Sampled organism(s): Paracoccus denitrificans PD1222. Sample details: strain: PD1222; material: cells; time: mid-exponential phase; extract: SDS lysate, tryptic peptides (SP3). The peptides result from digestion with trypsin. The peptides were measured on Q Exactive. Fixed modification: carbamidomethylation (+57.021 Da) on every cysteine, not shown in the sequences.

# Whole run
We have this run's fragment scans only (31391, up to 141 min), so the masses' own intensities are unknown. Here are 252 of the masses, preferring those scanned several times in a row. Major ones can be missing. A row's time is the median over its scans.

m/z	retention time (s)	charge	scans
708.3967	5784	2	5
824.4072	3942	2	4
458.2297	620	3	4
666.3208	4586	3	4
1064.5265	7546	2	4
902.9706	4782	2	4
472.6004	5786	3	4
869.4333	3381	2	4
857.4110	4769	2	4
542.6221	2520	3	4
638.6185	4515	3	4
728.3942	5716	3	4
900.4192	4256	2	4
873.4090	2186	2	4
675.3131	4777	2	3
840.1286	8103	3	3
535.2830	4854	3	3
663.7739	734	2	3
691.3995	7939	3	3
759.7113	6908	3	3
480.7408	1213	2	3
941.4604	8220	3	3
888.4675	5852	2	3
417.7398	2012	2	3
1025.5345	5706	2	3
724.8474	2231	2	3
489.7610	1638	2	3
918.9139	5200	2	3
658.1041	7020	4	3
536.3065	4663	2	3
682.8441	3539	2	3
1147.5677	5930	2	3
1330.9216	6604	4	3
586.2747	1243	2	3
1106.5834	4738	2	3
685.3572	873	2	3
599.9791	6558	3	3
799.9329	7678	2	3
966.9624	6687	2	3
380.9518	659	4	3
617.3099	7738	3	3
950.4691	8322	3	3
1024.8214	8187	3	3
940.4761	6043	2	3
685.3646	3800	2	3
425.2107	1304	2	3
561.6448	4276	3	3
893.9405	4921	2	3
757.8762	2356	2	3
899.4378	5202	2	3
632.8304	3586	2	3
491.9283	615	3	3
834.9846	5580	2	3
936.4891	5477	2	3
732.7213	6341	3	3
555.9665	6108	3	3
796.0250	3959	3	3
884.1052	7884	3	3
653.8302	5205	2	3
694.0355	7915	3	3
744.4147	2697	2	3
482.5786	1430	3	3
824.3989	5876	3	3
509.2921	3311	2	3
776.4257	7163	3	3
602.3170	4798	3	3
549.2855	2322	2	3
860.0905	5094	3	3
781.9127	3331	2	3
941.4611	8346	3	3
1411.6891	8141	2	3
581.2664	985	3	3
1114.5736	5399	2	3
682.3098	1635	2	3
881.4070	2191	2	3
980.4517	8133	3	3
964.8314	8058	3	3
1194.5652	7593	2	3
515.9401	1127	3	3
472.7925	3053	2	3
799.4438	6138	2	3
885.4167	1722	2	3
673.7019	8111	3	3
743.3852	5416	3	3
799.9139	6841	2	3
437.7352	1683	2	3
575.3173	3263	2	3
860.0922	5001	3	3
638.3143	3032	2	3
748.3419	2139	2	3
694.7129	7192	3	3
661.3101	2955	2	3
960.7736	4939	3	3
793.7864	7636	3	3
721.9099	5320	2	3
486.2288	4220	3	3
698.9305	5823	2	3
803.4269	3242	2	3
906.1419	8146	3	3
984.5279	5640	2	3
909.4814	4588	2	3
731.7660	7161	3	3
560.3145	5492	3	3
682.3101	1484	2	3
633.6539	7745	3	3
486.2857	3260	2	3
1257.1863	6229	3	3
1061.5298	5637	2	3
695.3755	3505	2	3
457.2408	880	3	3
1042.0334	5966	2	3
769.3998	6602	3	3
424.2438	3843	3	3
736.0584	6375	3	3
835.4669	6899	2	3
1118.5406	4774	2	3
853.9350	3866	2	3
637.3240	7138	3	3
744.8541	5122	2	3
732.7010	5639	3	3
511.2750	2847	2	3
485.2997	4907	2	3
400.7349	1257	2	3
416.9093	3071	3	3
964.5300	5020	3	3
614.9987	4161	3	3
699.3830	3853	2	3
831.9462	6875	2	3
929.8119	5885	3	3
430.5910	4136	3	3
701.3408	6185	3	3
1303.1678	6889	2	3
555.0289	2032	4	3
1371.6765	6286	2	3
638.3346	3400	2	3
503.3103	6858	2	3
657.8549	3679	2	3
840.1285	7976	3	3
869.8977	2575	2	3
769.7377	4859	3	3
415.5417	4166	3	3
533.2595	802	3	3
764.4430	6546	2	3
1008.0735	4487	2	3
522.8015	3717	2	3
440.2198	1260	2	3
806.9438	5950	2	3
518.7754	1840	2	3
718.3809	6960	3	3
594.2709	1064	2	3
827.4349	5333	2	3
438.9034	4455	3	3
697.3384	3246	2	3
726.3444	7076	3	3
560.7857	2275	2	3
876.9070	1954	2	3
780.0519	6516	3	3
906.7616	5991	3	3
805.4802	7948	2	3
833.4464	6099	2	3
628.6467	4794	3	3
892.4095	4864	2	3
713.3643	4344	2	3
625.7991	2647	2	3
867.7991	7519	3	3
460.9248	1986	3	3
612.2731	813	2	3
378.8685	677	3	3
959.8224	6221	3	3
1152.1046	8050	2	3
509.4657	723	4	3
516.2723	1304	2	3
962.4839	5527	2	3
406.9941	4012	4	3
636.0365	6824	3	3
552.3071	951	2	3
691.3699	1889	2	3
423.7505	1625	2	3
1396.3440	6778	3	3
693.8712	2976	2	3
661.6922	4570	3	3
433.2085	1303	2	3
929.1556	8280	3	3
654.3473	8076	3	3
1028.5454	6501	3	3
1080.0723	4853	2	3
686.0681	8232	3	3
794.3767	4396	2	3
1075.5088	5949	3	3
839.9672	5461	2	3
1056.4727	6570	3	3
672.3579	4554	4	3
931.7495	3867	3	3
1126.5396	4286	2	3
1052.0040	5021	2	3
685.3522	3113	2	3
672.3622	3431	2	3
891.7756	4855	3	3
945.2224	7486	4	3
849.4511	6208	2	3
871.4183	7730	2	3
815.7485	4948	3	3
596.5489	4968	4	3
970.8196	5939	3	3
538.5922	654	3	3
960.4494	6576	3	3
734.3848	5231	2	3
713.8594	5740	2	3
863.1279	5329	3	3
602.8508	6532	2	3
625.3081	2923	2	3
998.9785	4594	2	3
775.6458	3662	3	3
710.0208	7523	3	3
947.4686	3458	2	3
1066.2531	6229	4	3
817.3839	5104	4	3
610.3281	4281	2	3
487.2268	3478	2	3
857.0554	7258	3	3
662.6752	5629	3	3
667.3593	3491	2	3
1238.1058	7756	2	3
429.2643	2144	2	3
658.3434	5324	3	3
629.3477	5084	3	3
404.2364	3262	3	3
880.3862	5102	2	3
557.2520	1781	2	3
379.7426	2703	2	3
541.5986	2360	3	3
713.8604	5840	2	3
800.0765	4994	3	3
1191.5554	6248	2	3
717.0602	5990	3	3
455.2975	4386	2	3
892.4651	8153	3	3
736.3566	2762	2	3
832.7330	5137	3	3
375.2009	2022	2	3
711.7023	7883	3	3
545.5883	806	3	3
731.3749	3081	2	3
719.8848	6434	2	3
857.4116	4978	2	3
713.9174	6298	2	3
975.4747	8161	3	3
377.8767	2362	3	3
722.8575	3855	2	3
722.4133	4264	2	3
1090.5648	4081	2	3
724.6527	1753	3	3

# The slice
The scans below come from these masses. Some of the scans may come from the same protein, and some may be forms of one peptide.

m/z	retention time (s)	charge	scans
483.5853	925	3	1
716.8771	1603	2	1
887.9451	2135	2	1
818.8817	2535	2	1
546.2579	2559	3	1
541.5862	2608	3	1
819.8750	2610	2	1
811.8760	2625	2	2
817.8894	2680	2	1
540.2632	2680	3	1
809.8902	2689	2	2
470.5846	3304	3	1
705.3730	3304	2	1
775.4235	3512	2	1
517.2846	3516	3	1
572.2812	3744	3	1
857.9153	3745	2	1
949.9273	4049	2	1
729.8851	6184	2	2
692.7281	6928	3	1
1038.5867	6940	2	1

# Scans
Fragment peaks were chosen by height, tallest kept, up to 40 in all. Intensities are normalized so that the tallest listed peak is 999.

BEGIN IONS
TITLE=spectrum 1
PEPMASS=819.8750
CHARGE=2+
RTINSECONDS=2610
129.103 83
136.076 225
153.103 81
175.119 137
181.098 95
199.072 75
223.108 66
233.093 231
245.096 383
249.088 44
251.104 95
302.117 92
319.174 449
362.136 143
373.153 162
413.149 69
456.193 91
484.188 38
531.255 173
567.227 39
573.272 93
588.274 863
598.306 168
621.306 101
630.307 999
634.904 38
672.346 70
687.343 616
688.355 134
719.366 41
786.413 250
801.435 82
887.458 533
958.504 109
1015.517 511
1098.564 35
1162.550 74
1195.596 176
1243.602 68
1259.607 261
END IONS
Candidate peptides:
1. YSEPM(+15.99)GATVVGPDGSR, 0.99
Explained peaks: 136.076 = Imm-Y, 175.119 = y1, 223.108 = a2, 233.093 = b2-H2O, 245.096 = PM(+15.99) internal, 251.104 = b2, 302.117 = PM(+15.99)G internal, 319.174 = y3, 362.136 = b3-H2O, 373.153 = PM(+15.99)GA internal, 531.255 = y5, 573.272 = y12-NH3²⁺, 588.274 = y6, 598.306 = y13-CH4SO²⁺, 621.306 = y13-H2O²⁺, 630.307 = y13²⁺, 687.343 = y7, 786.413 = y8, 887.458 = y9, 958.504 = y10, 1015.517 = y11, 1162.550 = y12, 1259.607 = y13

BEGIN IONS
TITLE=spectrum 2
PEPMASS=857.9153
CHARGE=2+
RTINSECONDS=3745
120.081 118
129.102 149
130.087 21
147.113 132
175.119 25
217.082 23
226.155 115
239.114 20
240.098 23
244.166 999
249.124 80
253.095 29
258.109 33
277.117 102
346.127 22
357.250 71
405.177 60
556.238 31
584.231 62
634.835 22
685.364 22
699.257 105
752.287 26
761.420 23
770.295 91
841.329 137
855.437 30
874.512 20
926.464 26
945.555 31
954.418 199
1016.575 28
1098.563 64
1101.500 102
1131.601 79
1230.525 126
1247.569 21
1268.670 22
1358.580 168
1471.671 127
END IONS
Candidate peptides:
1. TDETHDAALFEQIPK, 0.99
Explained peaks: 120.081 = Imm-F, 129.102 = y1-H2O, 130.087 = y1-NH3, 147.113 = y1, 217.082 = b2, 226.155 = y2-H2O, 239.114 = TH internal, 240.098 = EQ-H2O internal, 244.166 = y2, 249.124 = FE-CO internal, 253.095 = HD internal, 258.109 = EQ internal, 277.117 = FE internal, 346.127 = b3, 357.250 = y3, 405.177 = FEQ internal, 556.238 = a5, 584.231 = b5, 634.835 = y11²⁺, 685.364 = y12²⁺, 699.257 = b6, 752.287 = b7-H2O, 761.420 = y6, 770.295 = b7, 841.329 = b8, 874.512 = y7, 945.555 = y8, 954.418 = b9, 1016.575 = y9, 1101.500 = b10, 1131.601 = y10, 1230.525 = b11, 1268.670 = y11, 1358.580 = b12, 1471.671 = b13

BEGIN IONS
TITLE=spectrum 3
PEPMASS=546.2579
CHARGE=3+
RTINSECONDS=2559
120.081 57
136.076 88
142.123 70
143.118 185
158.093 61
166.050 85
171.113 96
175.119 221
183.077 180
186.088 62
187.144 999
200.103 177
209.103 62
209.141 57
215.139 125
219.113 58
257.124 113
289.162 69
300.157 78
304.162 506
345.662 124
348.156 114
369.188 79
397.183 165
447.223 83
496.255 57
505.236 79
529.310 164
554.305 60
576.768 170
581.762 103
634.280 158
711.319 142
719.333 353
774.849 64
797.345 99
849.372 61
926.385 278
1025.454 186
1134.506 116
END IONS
Candidate peptides:
1. AQGLDALYDDRDER, 0.99
Explained peaks: 136.076 = Imm-Y, 158.093 = y1-NH3, 175.119 = y1, 183.077 = b2-NH3, 200.103 = b2, 257.124 = b3, 300.157 = LDA internal, 304.162 = y2, 345.662 = y5²⁺, 576.768 = y9²⁺, 634.280 = y10²⁺, 719.333 = y12²⁺, 774.849 = y13-NH3²⁺

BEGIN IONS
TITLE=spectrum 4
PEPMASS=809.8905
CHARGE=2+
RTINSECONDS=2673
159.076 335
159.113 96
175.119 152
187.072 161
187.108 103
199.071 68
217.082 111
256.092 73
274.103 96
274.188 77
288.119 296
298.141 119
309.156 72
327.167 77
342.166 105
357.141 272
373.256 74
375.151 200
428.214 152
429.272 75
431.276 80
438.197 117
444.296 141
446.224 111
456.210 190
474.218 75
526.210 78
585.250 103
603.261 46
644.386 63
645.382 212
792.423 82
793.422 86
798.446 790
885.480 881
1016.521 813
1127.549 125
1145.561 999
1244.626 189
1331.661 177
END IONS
Candidate peptides:
1. TGESVEMSPQEAVVR, 0.99
Explained peaks: 159.076 = b2, 159.113 = SV-CO internal, 175.119 = y1, 187.072 = GE internal, 187.108 = SV internal, 199.071 = ES-H2O internal, 217.082 = ES internal, 256.092 = GES-H2O internal, 274.103 = GES internal, 274.188 = y2, 288.119 = b3, 357.141 = b4-H2O, 373.256 = y3, 375.151 = b4, 428.214 = QEAV internal, 444.296 = y4, 446.224 = a5, 456.210 = b5-H2O, 474.218 = b5, 585.250 = b6-H2O, 603.261 = b6, 798.446 = y7, 885.480 = y8, 1016.521 = y9, 1127.549 = y10-H2O, 1145.561 = y10, 1244.626 = y11, 1331.661 = y12

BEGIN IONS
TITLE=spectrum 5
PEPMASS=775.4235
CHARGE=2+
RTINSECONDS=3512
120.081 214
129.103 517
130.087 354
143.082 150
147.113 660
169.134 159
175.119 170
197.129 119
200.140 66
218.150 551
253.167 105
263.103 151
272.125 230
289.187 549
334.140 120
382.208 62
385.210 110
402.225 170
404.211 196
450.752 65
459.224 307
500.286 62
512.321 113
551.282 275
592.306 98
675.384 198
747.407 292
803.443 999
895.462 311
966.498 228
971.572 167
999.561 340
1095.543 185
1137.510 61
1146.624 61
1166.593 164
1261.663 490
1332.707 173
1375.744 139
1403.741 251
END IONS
Candidate peptides:
1. LREIYQPVFDAAK, 0.99
Explained peaks: 120.081 = Imm-F, 129.103 = y1-H2O, 130.087 = y1-NH3, 143.082 = AA internal, 147.113 = y1, 169.134 = PV-CO internal, 197.129 = PV internal, 200.140 = y2-H2O, 218.150 = y2, 253.167 = b2-NH3, 263.103 = FD internal, 289.187 = y3, 334.140 = FDA internal, 382.208 = b3-NH3, 402.225 = b6²⁺, 404.211 = y4, 450.752 = b7²⁺, 459.224 = PVFD internal, 500.286 = b8²⁺, 512.321 = b4, 551.282 = y5, 675.384 = b5, 747.407 = y7, 803.443 = b6, 971.572 = a8, 999.561 = b8, 1146.624 = b9, 1261.663 = b10, 1332.707 = b11, 1375.744 = a12, 1403.741 = b12

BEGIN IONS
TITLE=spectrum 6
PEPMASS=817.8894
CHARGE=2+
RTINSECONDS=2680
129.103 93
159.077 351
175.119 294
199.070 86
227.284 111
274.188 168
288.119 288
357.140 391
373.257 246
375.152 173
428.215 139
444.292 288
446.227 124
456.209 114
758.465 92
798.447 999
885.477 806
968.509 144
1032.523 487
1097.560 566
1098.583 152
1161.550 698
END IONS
Relative to scan 4, the neutral mass is about 16.00 Da heavier. Shared peaks include scan 4's b3, b4, y1, y2, y3, y4, y7 and y8. Shifted by that mass: scan 4's y9 to 1032.523, y10 to 1161.550.
Candidate peptides:
1. TGESVEM(+15.99)SPQEAVVR, 0.99
Explained peaks: 159.077 = b2, 175.119 = y1, 274.188 = y2, 288.119 = b3, 357.140 = b4-H2O, 373.257 = y3, 375.152 = b4, 428.215 = QEAV internal, 444.292 = y4, 456.209 = b5-H2O, 798.447 = y7, 885.477 = y8, 1032.523 = y9, 1097.560 = y10-CH4SO, 1161.550 = y10

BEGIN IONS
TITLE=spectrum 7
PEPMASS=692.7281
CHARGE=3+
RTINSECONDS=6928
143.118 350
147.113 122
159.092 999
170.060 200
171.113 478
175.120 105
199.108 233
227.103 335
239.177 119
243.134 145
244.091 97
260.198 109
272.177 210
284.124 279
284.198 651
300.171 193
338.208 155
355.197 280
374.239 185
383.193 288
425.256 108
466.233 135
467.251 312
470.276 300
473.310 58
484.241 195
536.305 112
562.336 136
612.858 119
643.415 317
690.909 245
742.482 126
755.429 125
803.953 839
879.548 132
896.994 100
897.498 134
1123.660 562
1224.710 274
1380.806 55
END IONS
Candidate peptides:
1. GIIWPEGVTPFHVGIVNLK, 0.99
Explained peaks: 143.118 = a2, 147.113 = y1, 159.092 = Imm-W, 171.113 = b2, 199.108 = TP internal, 227.103 = PE internal, 260.198 = y2, 272.177 = IW-CO internal, 284.124 = PEG internal, 284.198 = b3, 300.171 = IW internal, 355.197 = GVTP internal, 374.239 = y3, 383.193 = PEGV internal, 470.276 = b4, 473.310 = y4, 484.241 = PEGVT internal, 562.336 = y10²⁺, 612.858 = y11²⁺, 643.415 = y6, 690.909 = y13²⁺, 742.482 = y7, 755.429 = y14²⁺, 803.953 = y15²⁺, 879.548 = y8, 896.994 = y16²⁺, 897.498 = y16²⁺ M+1, 1123.660 = y10, 1224.710 = y11, 1380.806 = y13

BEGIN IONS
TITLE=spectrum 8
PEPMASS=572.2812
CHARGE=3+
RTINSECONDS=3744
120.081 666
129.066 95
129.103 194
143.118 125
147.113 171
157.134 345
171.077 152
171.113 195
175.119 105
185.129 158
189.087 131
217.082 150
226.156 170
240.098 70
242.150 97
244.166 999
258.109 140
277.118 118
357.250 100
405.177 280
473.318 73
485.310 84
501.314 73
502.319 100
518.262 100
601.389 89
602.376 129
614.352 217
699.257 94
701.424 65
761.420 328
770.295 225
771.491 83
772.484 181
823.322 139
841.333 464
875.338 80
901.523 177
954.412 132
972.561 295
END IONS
The same neutral mass as scan 2, at another charge and at about the same time. Shared peaks include that scan's b6, b7, b8, b9, y1, y2, y3 and y6.
Candidate peptides:
1. TDETHDAALFEQIPK, 0.99
Explained peaks: 120.081 = Imm-F, 129.103 = y1-H2O, 147.113 = y1, 157.134 = AL-CO internal, 185.129 = AL internal, 189.087 = a2, 217.082 = b2, 226.156 = y2-H2O, 240.098 = EQ-H2O internal, 242.150 = QI internal, 244.166 = y2, 258.109 = EQ internal, 277.118 = FE internal, 357.250 = y3, 405.177 = FEQ internal, 485.310 = y4, 518.262 = LFEQ internal, 614.352 = y5, 699.257 = b6, 761.420 = y6, 770.295 = b7, 823.322 = b8-H2O, 841.333 = b8, 954.412 = b9

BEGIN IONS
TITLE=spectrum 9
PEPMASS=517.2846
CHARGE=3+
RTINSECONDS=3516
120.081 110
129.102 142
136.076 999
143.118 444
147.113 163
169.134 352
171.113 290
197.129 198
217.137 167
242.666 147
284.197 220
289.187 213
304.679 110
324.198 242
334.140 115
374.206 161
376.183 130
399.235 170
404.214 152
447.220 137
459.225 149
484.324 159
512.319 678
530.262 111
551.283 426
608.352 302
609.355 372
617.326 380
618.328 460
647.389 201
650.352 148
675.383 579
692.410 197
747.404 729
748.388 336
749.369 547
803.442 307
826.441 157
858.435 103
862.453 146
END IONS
The same neutral mass as scan 5, in a different charge state and at about the same time. Recurring here: scan 5's b4, b5, b6, y1, y3, y4, y5 and y7.
Candidate peptides:
1. LREIYQPVFDAAK, 0.99
Explained peaks: 120.081 = Imm-F, 129.102 = y1-H2O, 136.076 = Imm-Y, 147.113 = y1, 169.134 = PV-CO internal, 197.129 = PV internal, 289.187 = y3, 334.140 = FDA internal, 374.206 = y7²⁺, 399.235 = b3, 404.214 = y4, 459.225 = PVFD internal, 484.324 = a4, 512.319 = b4, 530.262 = PVFDA internal, 551.283 = y5, 647.389 = a5, 650.352 = y6, 675.383 = b5, 747.404 = y7, 803.442 = b6, 858.435 = y8-NH3
Likely interfering peptide: GLIMGLANDK, charge 2, m/z 516.28; its peaks: 171.113 = b2, 284.197 = b3, 376.183 = y3, 447.220 = y4, 617.326 = y6

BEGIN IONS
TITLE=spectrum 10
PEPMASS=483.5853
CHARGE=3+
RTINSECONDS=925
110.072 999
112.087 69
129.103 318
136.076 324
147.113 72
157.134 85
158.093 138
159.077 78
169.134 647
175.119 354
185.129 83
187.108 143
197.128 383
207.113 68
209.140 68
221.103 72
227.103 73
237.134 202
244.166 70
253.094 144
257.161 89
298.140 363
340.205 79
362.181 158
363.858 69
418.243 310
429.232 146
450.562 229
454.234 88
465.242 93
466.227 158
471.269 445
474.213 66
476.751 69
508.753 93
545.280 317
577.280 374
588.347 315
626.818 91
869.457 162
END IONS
Candidate peptides:
1. VPVHM(+15.99)GSHGIGVSR, 0.99
Explained peaks: 110.072 = Imm-H, 112.087 = Imm-R-NH3, 158.093 = y1-NH3, 169.134 = a2, 175.119 = y1, 187.108 = VS internal, 197.128 = b2, 209.140 = VH-CO internal, 237.134 = VH internal, 257.161 = y5-H2O²⁺, 418.243 = y4, 450.562 = y13³⁺, 476.751 = y10-CH4SO²⁺, 508.753 = y10²⁺, 545.280 = y11-CH4SO²⁺, 577.280 = y11²⁺, 588.347 = y6, 626.818 = y12²⁺, 869.457 = y9

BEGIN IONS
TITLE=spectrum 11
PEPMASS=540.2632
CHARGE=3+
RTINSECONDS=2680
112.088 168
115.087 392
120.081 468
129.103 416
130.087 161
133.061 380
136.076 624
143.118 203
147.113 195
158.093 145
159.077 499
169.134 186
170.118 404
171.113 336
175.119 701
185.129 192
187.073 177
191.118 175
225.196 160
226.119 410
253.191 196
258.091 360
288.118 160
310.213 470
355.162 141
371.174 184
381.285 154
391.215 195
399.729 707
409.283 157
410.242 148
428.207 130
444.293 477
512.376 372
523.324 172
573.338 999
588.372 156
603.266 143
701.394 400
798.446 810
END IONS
Same neutral mass as scan 4, in a different charge state and at about the same time. The peaks in common include scan 4's b2, b3, b6, y1, y4 and y7.
Candidate peptides:
1. TGESVEMSPQEAVVR, 0.99
Explained peaks: 112.088 = Imm-R-NH3, 143.118 = AV-CO internal, 158.093 = y1-NH3, 159.077 = b2, 171.113 = AV internal, 175.119 = y1, 187.073 = GE internal, 226.119 = PQ internal, 288.118 = b3, 355.162 = PQE internal, 391.215 = y7-NH3²⁺, 399.729 = y7²⁺, 444.293 = y4, 573.338 = y5, 603.266 = b6, 701.394 = y6, 798.446 = y7

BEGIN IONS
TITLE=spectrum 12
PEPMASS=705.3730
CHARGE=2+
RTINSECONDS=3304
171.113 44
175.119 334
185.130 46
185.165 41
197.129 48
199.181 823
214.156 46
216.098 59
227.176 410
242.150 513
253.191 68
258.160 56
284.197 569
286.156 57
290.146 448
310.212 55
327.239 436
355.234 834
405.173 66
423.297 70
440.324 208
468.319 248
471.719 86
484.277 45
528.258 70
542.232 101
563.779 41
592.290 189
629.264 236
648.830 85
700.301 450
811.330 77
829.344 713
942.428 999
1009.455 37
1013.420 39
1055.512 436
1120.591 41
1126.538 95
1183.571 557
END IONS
Candidate peptides:
1. LLGAIIEASHDDR, 0.99
Explained peaks: 171.113 = LG internal, 175.119 = y1, 185.130 = AI internal, 199.181 = a2, 227.176 = b2, 242.150 = LGA internal, 284.197 = b3, 290.146 = y2, 327.239 = a4, 355.234 = b4, 405.173 = y3, 440.324 = a5, 468.319 = b5, 471.719 = y8²⁺, 528.258 = y9²⁺, 542.232 = y4, 563.779 = y10²⁺, 592.290 = y11²⁺, 629.264 = y5, 648.830 = y12²⁺, 700.301 = y6, 811.330 = y7-H2O, 829.344 = y7, 942.428 = y8, 1055.512 = y9, 1120.591 = b11, 1183.571 = y11

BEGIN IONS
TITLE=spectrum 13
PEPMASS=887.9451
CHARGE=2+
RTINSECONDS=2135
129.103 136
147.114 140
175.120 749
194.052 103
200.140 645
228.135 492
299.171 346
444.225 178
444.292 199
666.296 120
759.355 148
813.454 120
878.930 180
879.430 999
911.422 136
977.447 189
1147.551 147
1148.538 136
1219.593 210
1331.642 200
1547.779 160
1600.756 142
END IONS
Relative to scan 11, the neutral mass is about 156.11 Da heavier. Shared peaks include that scan's y1 and y4. Moved by the same mass: scan 11's b3 to 444.225 (b4 here).
Candidate peptides:
1. RTGESVEMSPQEAVVR, 0.90
Explained peaks: 175.120 = y1, 444.225 = b4, 444.292 = y4, 666.296 = b12²⁺, 759.355 = b7, 878.930 = precursor-H2O²⁺, 879.430 = precursor-NH3²⁺, 977.447 = b9, 1331.642 = y12, 1600.756 = b15

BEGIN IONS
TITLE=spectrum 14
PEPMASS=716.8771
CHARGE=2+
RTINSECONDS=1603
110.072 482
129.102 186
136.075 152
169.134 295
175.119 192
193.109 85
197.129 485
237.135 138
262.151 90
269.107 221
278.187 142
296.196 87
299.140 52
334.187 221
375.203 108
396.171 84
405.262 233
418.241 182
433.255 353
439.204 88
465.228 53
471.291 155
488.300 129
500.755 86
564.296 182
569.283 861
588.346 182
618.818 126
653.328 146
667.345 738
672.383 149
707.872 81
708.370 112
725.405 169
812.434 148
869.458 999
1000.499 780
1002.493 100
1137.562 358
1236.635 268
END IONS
Compared with scan 10, this peptide measures about 15.99 Da lighter. Shared peaks include scan 10's b2, y1, y4, y6 and y9. Shifted by that mass, divided by the ion's charge: that scan's y10²⁺ to 500.755, y11²⁺ to 569.283, y12²⁺ to 618.818.
Candidate peptides:
1. VPVHMGSHGIGVSR, 0.99
Explained peaks: 110.072 = Imm-H, 169.134 = a2, 175.119 = y1, 197.129 = b2, 237.135 = VH internal, 262.151 = y2, 269.107 = HM internal, 278.187 = b3-H2O, 296.196 = b3, 334.187 = PVH internal, 405.262 = a4, 418.241 = y4, 433.255 = b4, 465.228 = PVHM internal, 500.755 = y10²⁺, 564.296 = b5, 569.283 = y11²⁺, 588.346 = y6, 618.818 = y12²⁺, 667.345 = y13²⁺, 707.872 = precursor-H2O²⁺, 708.370 = precursor-NH3²⁺, 725.405 = y7, 812.434 = y8, 869.458 = y9, 1000.499 = y10, 1137.562 = y11, 1236.635 = y12

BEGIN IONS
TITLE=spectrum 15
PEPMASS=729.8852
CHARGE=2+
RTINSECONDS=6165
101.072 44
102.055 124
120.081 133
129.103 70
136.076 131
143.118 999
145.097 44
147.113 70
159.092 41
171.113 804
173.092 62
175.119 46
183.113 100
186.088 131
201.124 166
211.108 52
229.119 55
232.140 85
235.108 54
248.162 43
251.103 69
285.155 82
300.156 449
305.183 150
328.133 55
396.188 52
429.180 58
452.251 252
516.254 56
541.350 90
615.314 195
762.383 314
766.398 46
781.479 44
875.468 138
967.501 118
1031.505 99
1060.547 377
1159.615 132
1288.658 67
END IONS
Candidate peptides:
1. GIEVGQIFYFGTK, 0.99
Explained peaks: 101.072 = Imm-Q, 102.055 = Imm-E, 120.081 = Imm-F, 129.103 = y1-H2O, 136.076 = Imm-Y, 143.118 = a2, 147.113 = y1, 171.113 = b2, 186.088 = GQ internal, 201.124 = EV-CO internal, 211.108 = EV-H2O internal, 229.119 = EV internal, 248.162 = y2, 285.155 = VGQ internal, 300.156 = b3, 305.183 = y3, 452.251 = y4, 615.314 = y5, 762.383 = y6, 875.468 = y7, 1060.547 = y9, 1159.615 = y10, 1288.658 = y11

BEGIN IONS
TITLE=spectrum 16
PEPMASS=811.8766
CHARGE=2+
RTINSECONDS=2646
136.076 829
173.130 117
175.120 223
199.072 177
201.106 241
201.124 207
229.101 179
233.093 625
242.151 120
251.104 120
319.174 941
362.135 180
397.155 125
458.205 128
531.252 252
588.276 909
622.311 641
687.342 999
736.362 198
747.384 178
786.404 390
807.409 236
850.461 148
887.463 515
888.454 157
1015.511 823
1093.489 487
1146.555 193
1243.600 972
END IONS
Relative to scan 1, this peptide measures about 16.00 Da lighter. Recurring here: that scan's y1, y3, y5, y6, y7, y8, y9 and y11. Moved by the same mass, divided by the ion's charge: that scan's y12 to 1146.555, y13 to 1243.600, y13²⁺ to 622.311.
Candidate peptides:
1. YSEPMGATVVGPDGSR, 0.99
Explained peaks: 136.076 = Imm-Y, 173.130 = TV-CO internal, 175.120 = y1, 201.106 = PM-CO internal, 201.124 = TV internal, 229.101 = PM internal, 233.093 = b2-H2O, 251.104 = b2, 319.174 = y3, 362.135 = b3-H2O, 458.205 = PMGAT internal, 531.252 = y5, 588.276 = y6, 622.311 = y13²⁺, 687.342 = y7, 786.404 = y8, 887.463 = y9, 1015.511 = y11, 1146.555 = y12, 1243.600 = y13

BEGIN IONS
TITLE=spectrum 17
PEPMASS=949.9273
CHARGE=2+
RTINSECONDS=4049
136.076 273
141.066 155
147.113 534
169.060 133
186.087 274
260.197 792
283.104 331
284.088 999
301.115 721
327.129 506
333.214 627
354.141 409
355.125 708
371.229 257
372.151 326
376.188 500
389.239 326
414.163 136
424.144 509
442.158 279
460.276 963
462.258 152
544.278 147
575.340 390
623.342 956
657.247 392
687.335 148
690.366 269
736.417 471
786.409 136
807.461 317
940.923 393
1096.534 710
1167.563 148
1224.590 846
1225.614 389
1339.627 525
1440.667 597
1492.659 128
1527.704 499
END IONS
Candidate peptides:
1. QGDASTDGACEALYAELK, 0.99
Explained peaks: 136.076 = Imm-Y, 147.113 = y1, 169.060 = b2-NH3, 186.087 = b2, 260.197 = y2, 283.104 = b3-H2O, 284.088 = b3-NH3, 301.115 = b3, 354.141 = b4-H2O, 355.125 = b4-NH3, 371.229 = y3-H2O, 372.151 = b4, 389.239 = y3, 442.158 = b5-NH3, 460.276 = y4, 623.342 = y5, 657.247 = b7-H2O, 736.417 = y6, 807.461 = y7, 940.923 = precursor-H2O²⁺, 1096.534 = y9, 1167.563 = y10, 1224.590 = y11, 1339.627 = y12, 1440.667 = y13, 1527.704 = y14

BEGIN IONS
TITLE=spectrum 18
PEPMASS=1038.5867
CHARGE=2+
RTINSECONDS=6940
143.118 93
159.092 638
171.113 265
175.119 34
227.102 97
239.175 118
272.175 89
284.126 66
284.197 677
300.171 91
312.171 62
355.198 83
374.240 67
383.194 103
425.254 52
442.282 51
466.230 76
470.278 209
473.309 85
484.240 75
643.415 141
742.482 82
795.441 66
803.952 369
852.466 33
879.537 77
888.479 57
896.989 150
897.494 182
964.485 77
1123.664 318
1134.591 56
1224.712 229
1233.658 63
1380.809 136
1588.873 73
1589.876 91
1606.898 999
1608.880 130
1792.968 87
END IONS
The same neutral mass as scan 7, at another charge and at about the same time. The peaks in common include that scan's y6, y7, y8, y10, y11, y13, y15²⁺ and y16²⁺.
Candidate peptides:
1. GIIWPEGVTPFHVGIVNLK, 0.99
Explained peaks: 143.118 = a2, 159.092 = Imm-W, 171.113 = b2, 227.102 = PE internal, 272.175 = IW-CO internal, 284.126 = PEG internal, 284.197 = b3, 300.171 = IW internal, 355.198 = GVTP internal, 374.240 = y3, 383.194 = PEGV internal, 442.282 = a4, 470.278 = b4, 473.309 = y4, 484.240 = PEGVT internal, 643.415 = y6, 742.482 = y7, 795.441 = y15-NH3²⁺, 803.952 = y15²⁺, 852.466 = b8, 879.537 = y8, 888.479 = y16-NH3²⁺, 896.989 = y16²⁺, 897.494 = y16²⁺ M+1, 1123.664 = y10, 1224.712 = y11, 1380.809 = y13, 1588.873 = y15-H2O, 1589.876 = y15-NH3, 1606.898 = y15, 1792.968 = y16

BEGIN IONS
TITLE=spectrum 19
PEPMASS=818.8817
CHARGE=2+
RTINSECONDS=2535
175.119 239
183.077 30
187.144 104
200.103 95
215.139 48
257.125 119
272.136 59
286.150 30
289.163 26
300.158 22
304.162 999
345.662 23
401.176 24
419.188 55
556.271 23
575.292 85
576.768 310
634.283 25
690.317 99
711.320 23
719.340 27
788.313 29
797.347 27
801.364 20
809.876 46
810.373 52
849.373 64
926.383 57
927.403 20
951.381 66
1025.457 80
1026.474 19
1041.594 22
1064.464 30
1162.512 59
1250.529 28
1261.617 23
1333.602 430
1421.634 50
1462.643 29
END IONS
Same neutral mass as scan 3, in a different charge state and at about the same time. The peaks in common include that scan's b2, b3, y1, y2, y9²⁺, y10²⁺ and y12²⁺.
Candidate peptides:
1. AQGLDALYDDRDER, 0.99
Explained peaks: 175.119 = y1, 183.077 = b2-NH3, 200.103 = b2, 257.125 = b3, 272.136 = DR internal, 286.150 = y2-H2O, 300.158 = LDA internal, 304.162 = y2, 401.176 = y3-H2O, 419.188 = y3, 556.271 = b6, 575.292 = y4, 576.768 = y9²⁺, 634.283 = y10²⁺, 690.317 = y5, 719.340 = y12²⁺, 788.313 = y6-NH3, 809.876 = precursor-H2O²⁺, 810.373 = precursor-NH3²⁺, 951.381 = y7-NH3, 1064.464 = y8-NH3, 1250.529 = y10-NH3, 1333.602 = b12, 1462.643 = b13

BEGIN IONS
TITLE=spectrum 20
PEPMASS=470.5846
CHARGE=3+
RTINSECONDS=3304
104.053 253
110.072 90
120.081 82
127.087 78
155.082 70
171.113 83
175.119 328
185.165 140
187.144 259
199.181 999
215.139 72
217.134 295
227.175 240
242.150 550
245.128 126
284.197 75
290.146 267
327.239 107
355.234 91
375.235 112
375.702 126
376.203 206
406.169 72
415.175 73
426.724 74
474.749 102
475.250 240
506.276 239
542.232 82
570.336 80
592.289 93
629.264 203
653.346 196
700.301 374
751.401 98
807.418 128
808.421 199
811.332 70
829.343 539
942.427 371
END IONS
The same neutral mass as scan 12, in a different charge state and at about the same time. Shared peaks include scan 12's y1, y2, y4, y5, y6, y7, y8 and y11²⁺.
Candidate peptides:
1. LLGAIIEASHDDR, 0.99
Explained peaks: 110.072 = Imm-H, 171.113 = LG internal, 175.119 = y1, 199.181 = a2, 227.175 = b2, 242.150 = LGA internal, 284.197 = b3, 290.146 = y2, 327.239 = a4, 355.234 = b4, 406.169 = y7-H2O²⁺, 415.175 = y7²⁺, 542.232 = y4, 592.289 = y11²⁺, 629.264 = y5, 700.301 = y6, 811.332 = y7-H2O, 829.343 = y7, 942.427 = y8

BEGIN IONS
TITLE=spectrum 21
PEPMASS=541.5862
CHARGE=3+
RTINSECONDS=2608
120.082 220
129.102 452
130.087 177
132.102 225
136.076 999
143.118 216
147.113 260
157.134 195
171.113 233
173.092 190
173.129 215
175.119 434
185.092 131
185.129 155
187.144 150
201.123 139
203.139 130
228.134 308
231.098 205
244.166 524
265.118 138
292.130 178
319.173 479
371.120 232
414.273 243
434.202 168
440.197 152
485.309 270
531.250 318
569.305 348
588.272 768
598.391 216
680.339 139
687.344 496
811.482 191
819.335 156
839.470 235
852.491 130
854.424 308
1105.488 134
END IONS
Same neutral mass as scan 16, in a different charge state. Shared peaks include that scan's y1, y3, y5, y6 and y7.
Candidate peptides:
1. YSEPMGATVVGPDGSR, 0.90
Explained peaks: 136.076 = Imm-Y, 175.119 = y1, 319.173 = y3, 434.202 = y4, 531.250 = y5, 588.272 = y6, 687.344 = y7, 819.335 = b8-H2O

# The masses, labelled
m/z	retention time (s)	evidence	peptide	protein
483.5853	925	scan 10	VPVHM(+15.99)GSHGIGVSR	proS
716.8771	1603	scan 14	VPVHMGSHGIGVSR	proS
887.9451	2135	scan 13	RTGESVEMSPQEAVVR	proS
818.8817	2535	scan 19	AQGLDALYDDRDER	proS
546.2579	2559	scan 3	AQGLDALYDDRDER	proS
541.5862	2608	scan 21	YSEPMGATVVGPDGSR	proS
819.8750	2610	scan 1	YSEPM(+15.99)GATVVGPDGSR	proS
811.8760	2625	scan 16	YSEPMGATVVGPDGSR	proS
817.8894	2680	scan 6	TGESVEM(+15.99)SPQEAVVR	proS
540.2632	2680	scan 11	TGESVEMSPQEAVVR	proS
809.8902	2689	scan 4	TGESVEMSPQEAVVR	proS
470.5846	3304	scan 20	LLGAIIEASHDDR	proS
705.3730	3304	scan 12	LLGAIIEASHDDR	proS
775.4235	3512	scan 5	LREIYQPVFDAAK	proS
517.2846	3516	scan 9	LREIYQPVFDAAK	proS
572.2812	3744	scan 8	TDETHDAALFEQIPK	proS
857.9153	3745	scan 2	TDETHDAALFEQIPK	proS
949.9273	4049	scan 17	QGDASTDGACEALYAELK	proS
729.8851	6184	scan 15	GIEVGQIFYFGTK	proS
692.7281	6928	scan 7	GIIWPEGVTPFHVGIVNLK	proS
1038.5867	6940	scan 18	GIIWPEGVTPFHVGIVNLK	proS

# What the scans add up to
- Scans 1, 2, 3, 4, 5, 6, 7, 8, 9, 10, 11, 12, 13, 14, 15, 16, 17, 18, 19, 20 and 21: 11 peptides of Proline--tRNA ligase (proS, A1B1L0). These scans cover residues 259-273, 281-387 and 422-450 of its 450 residues.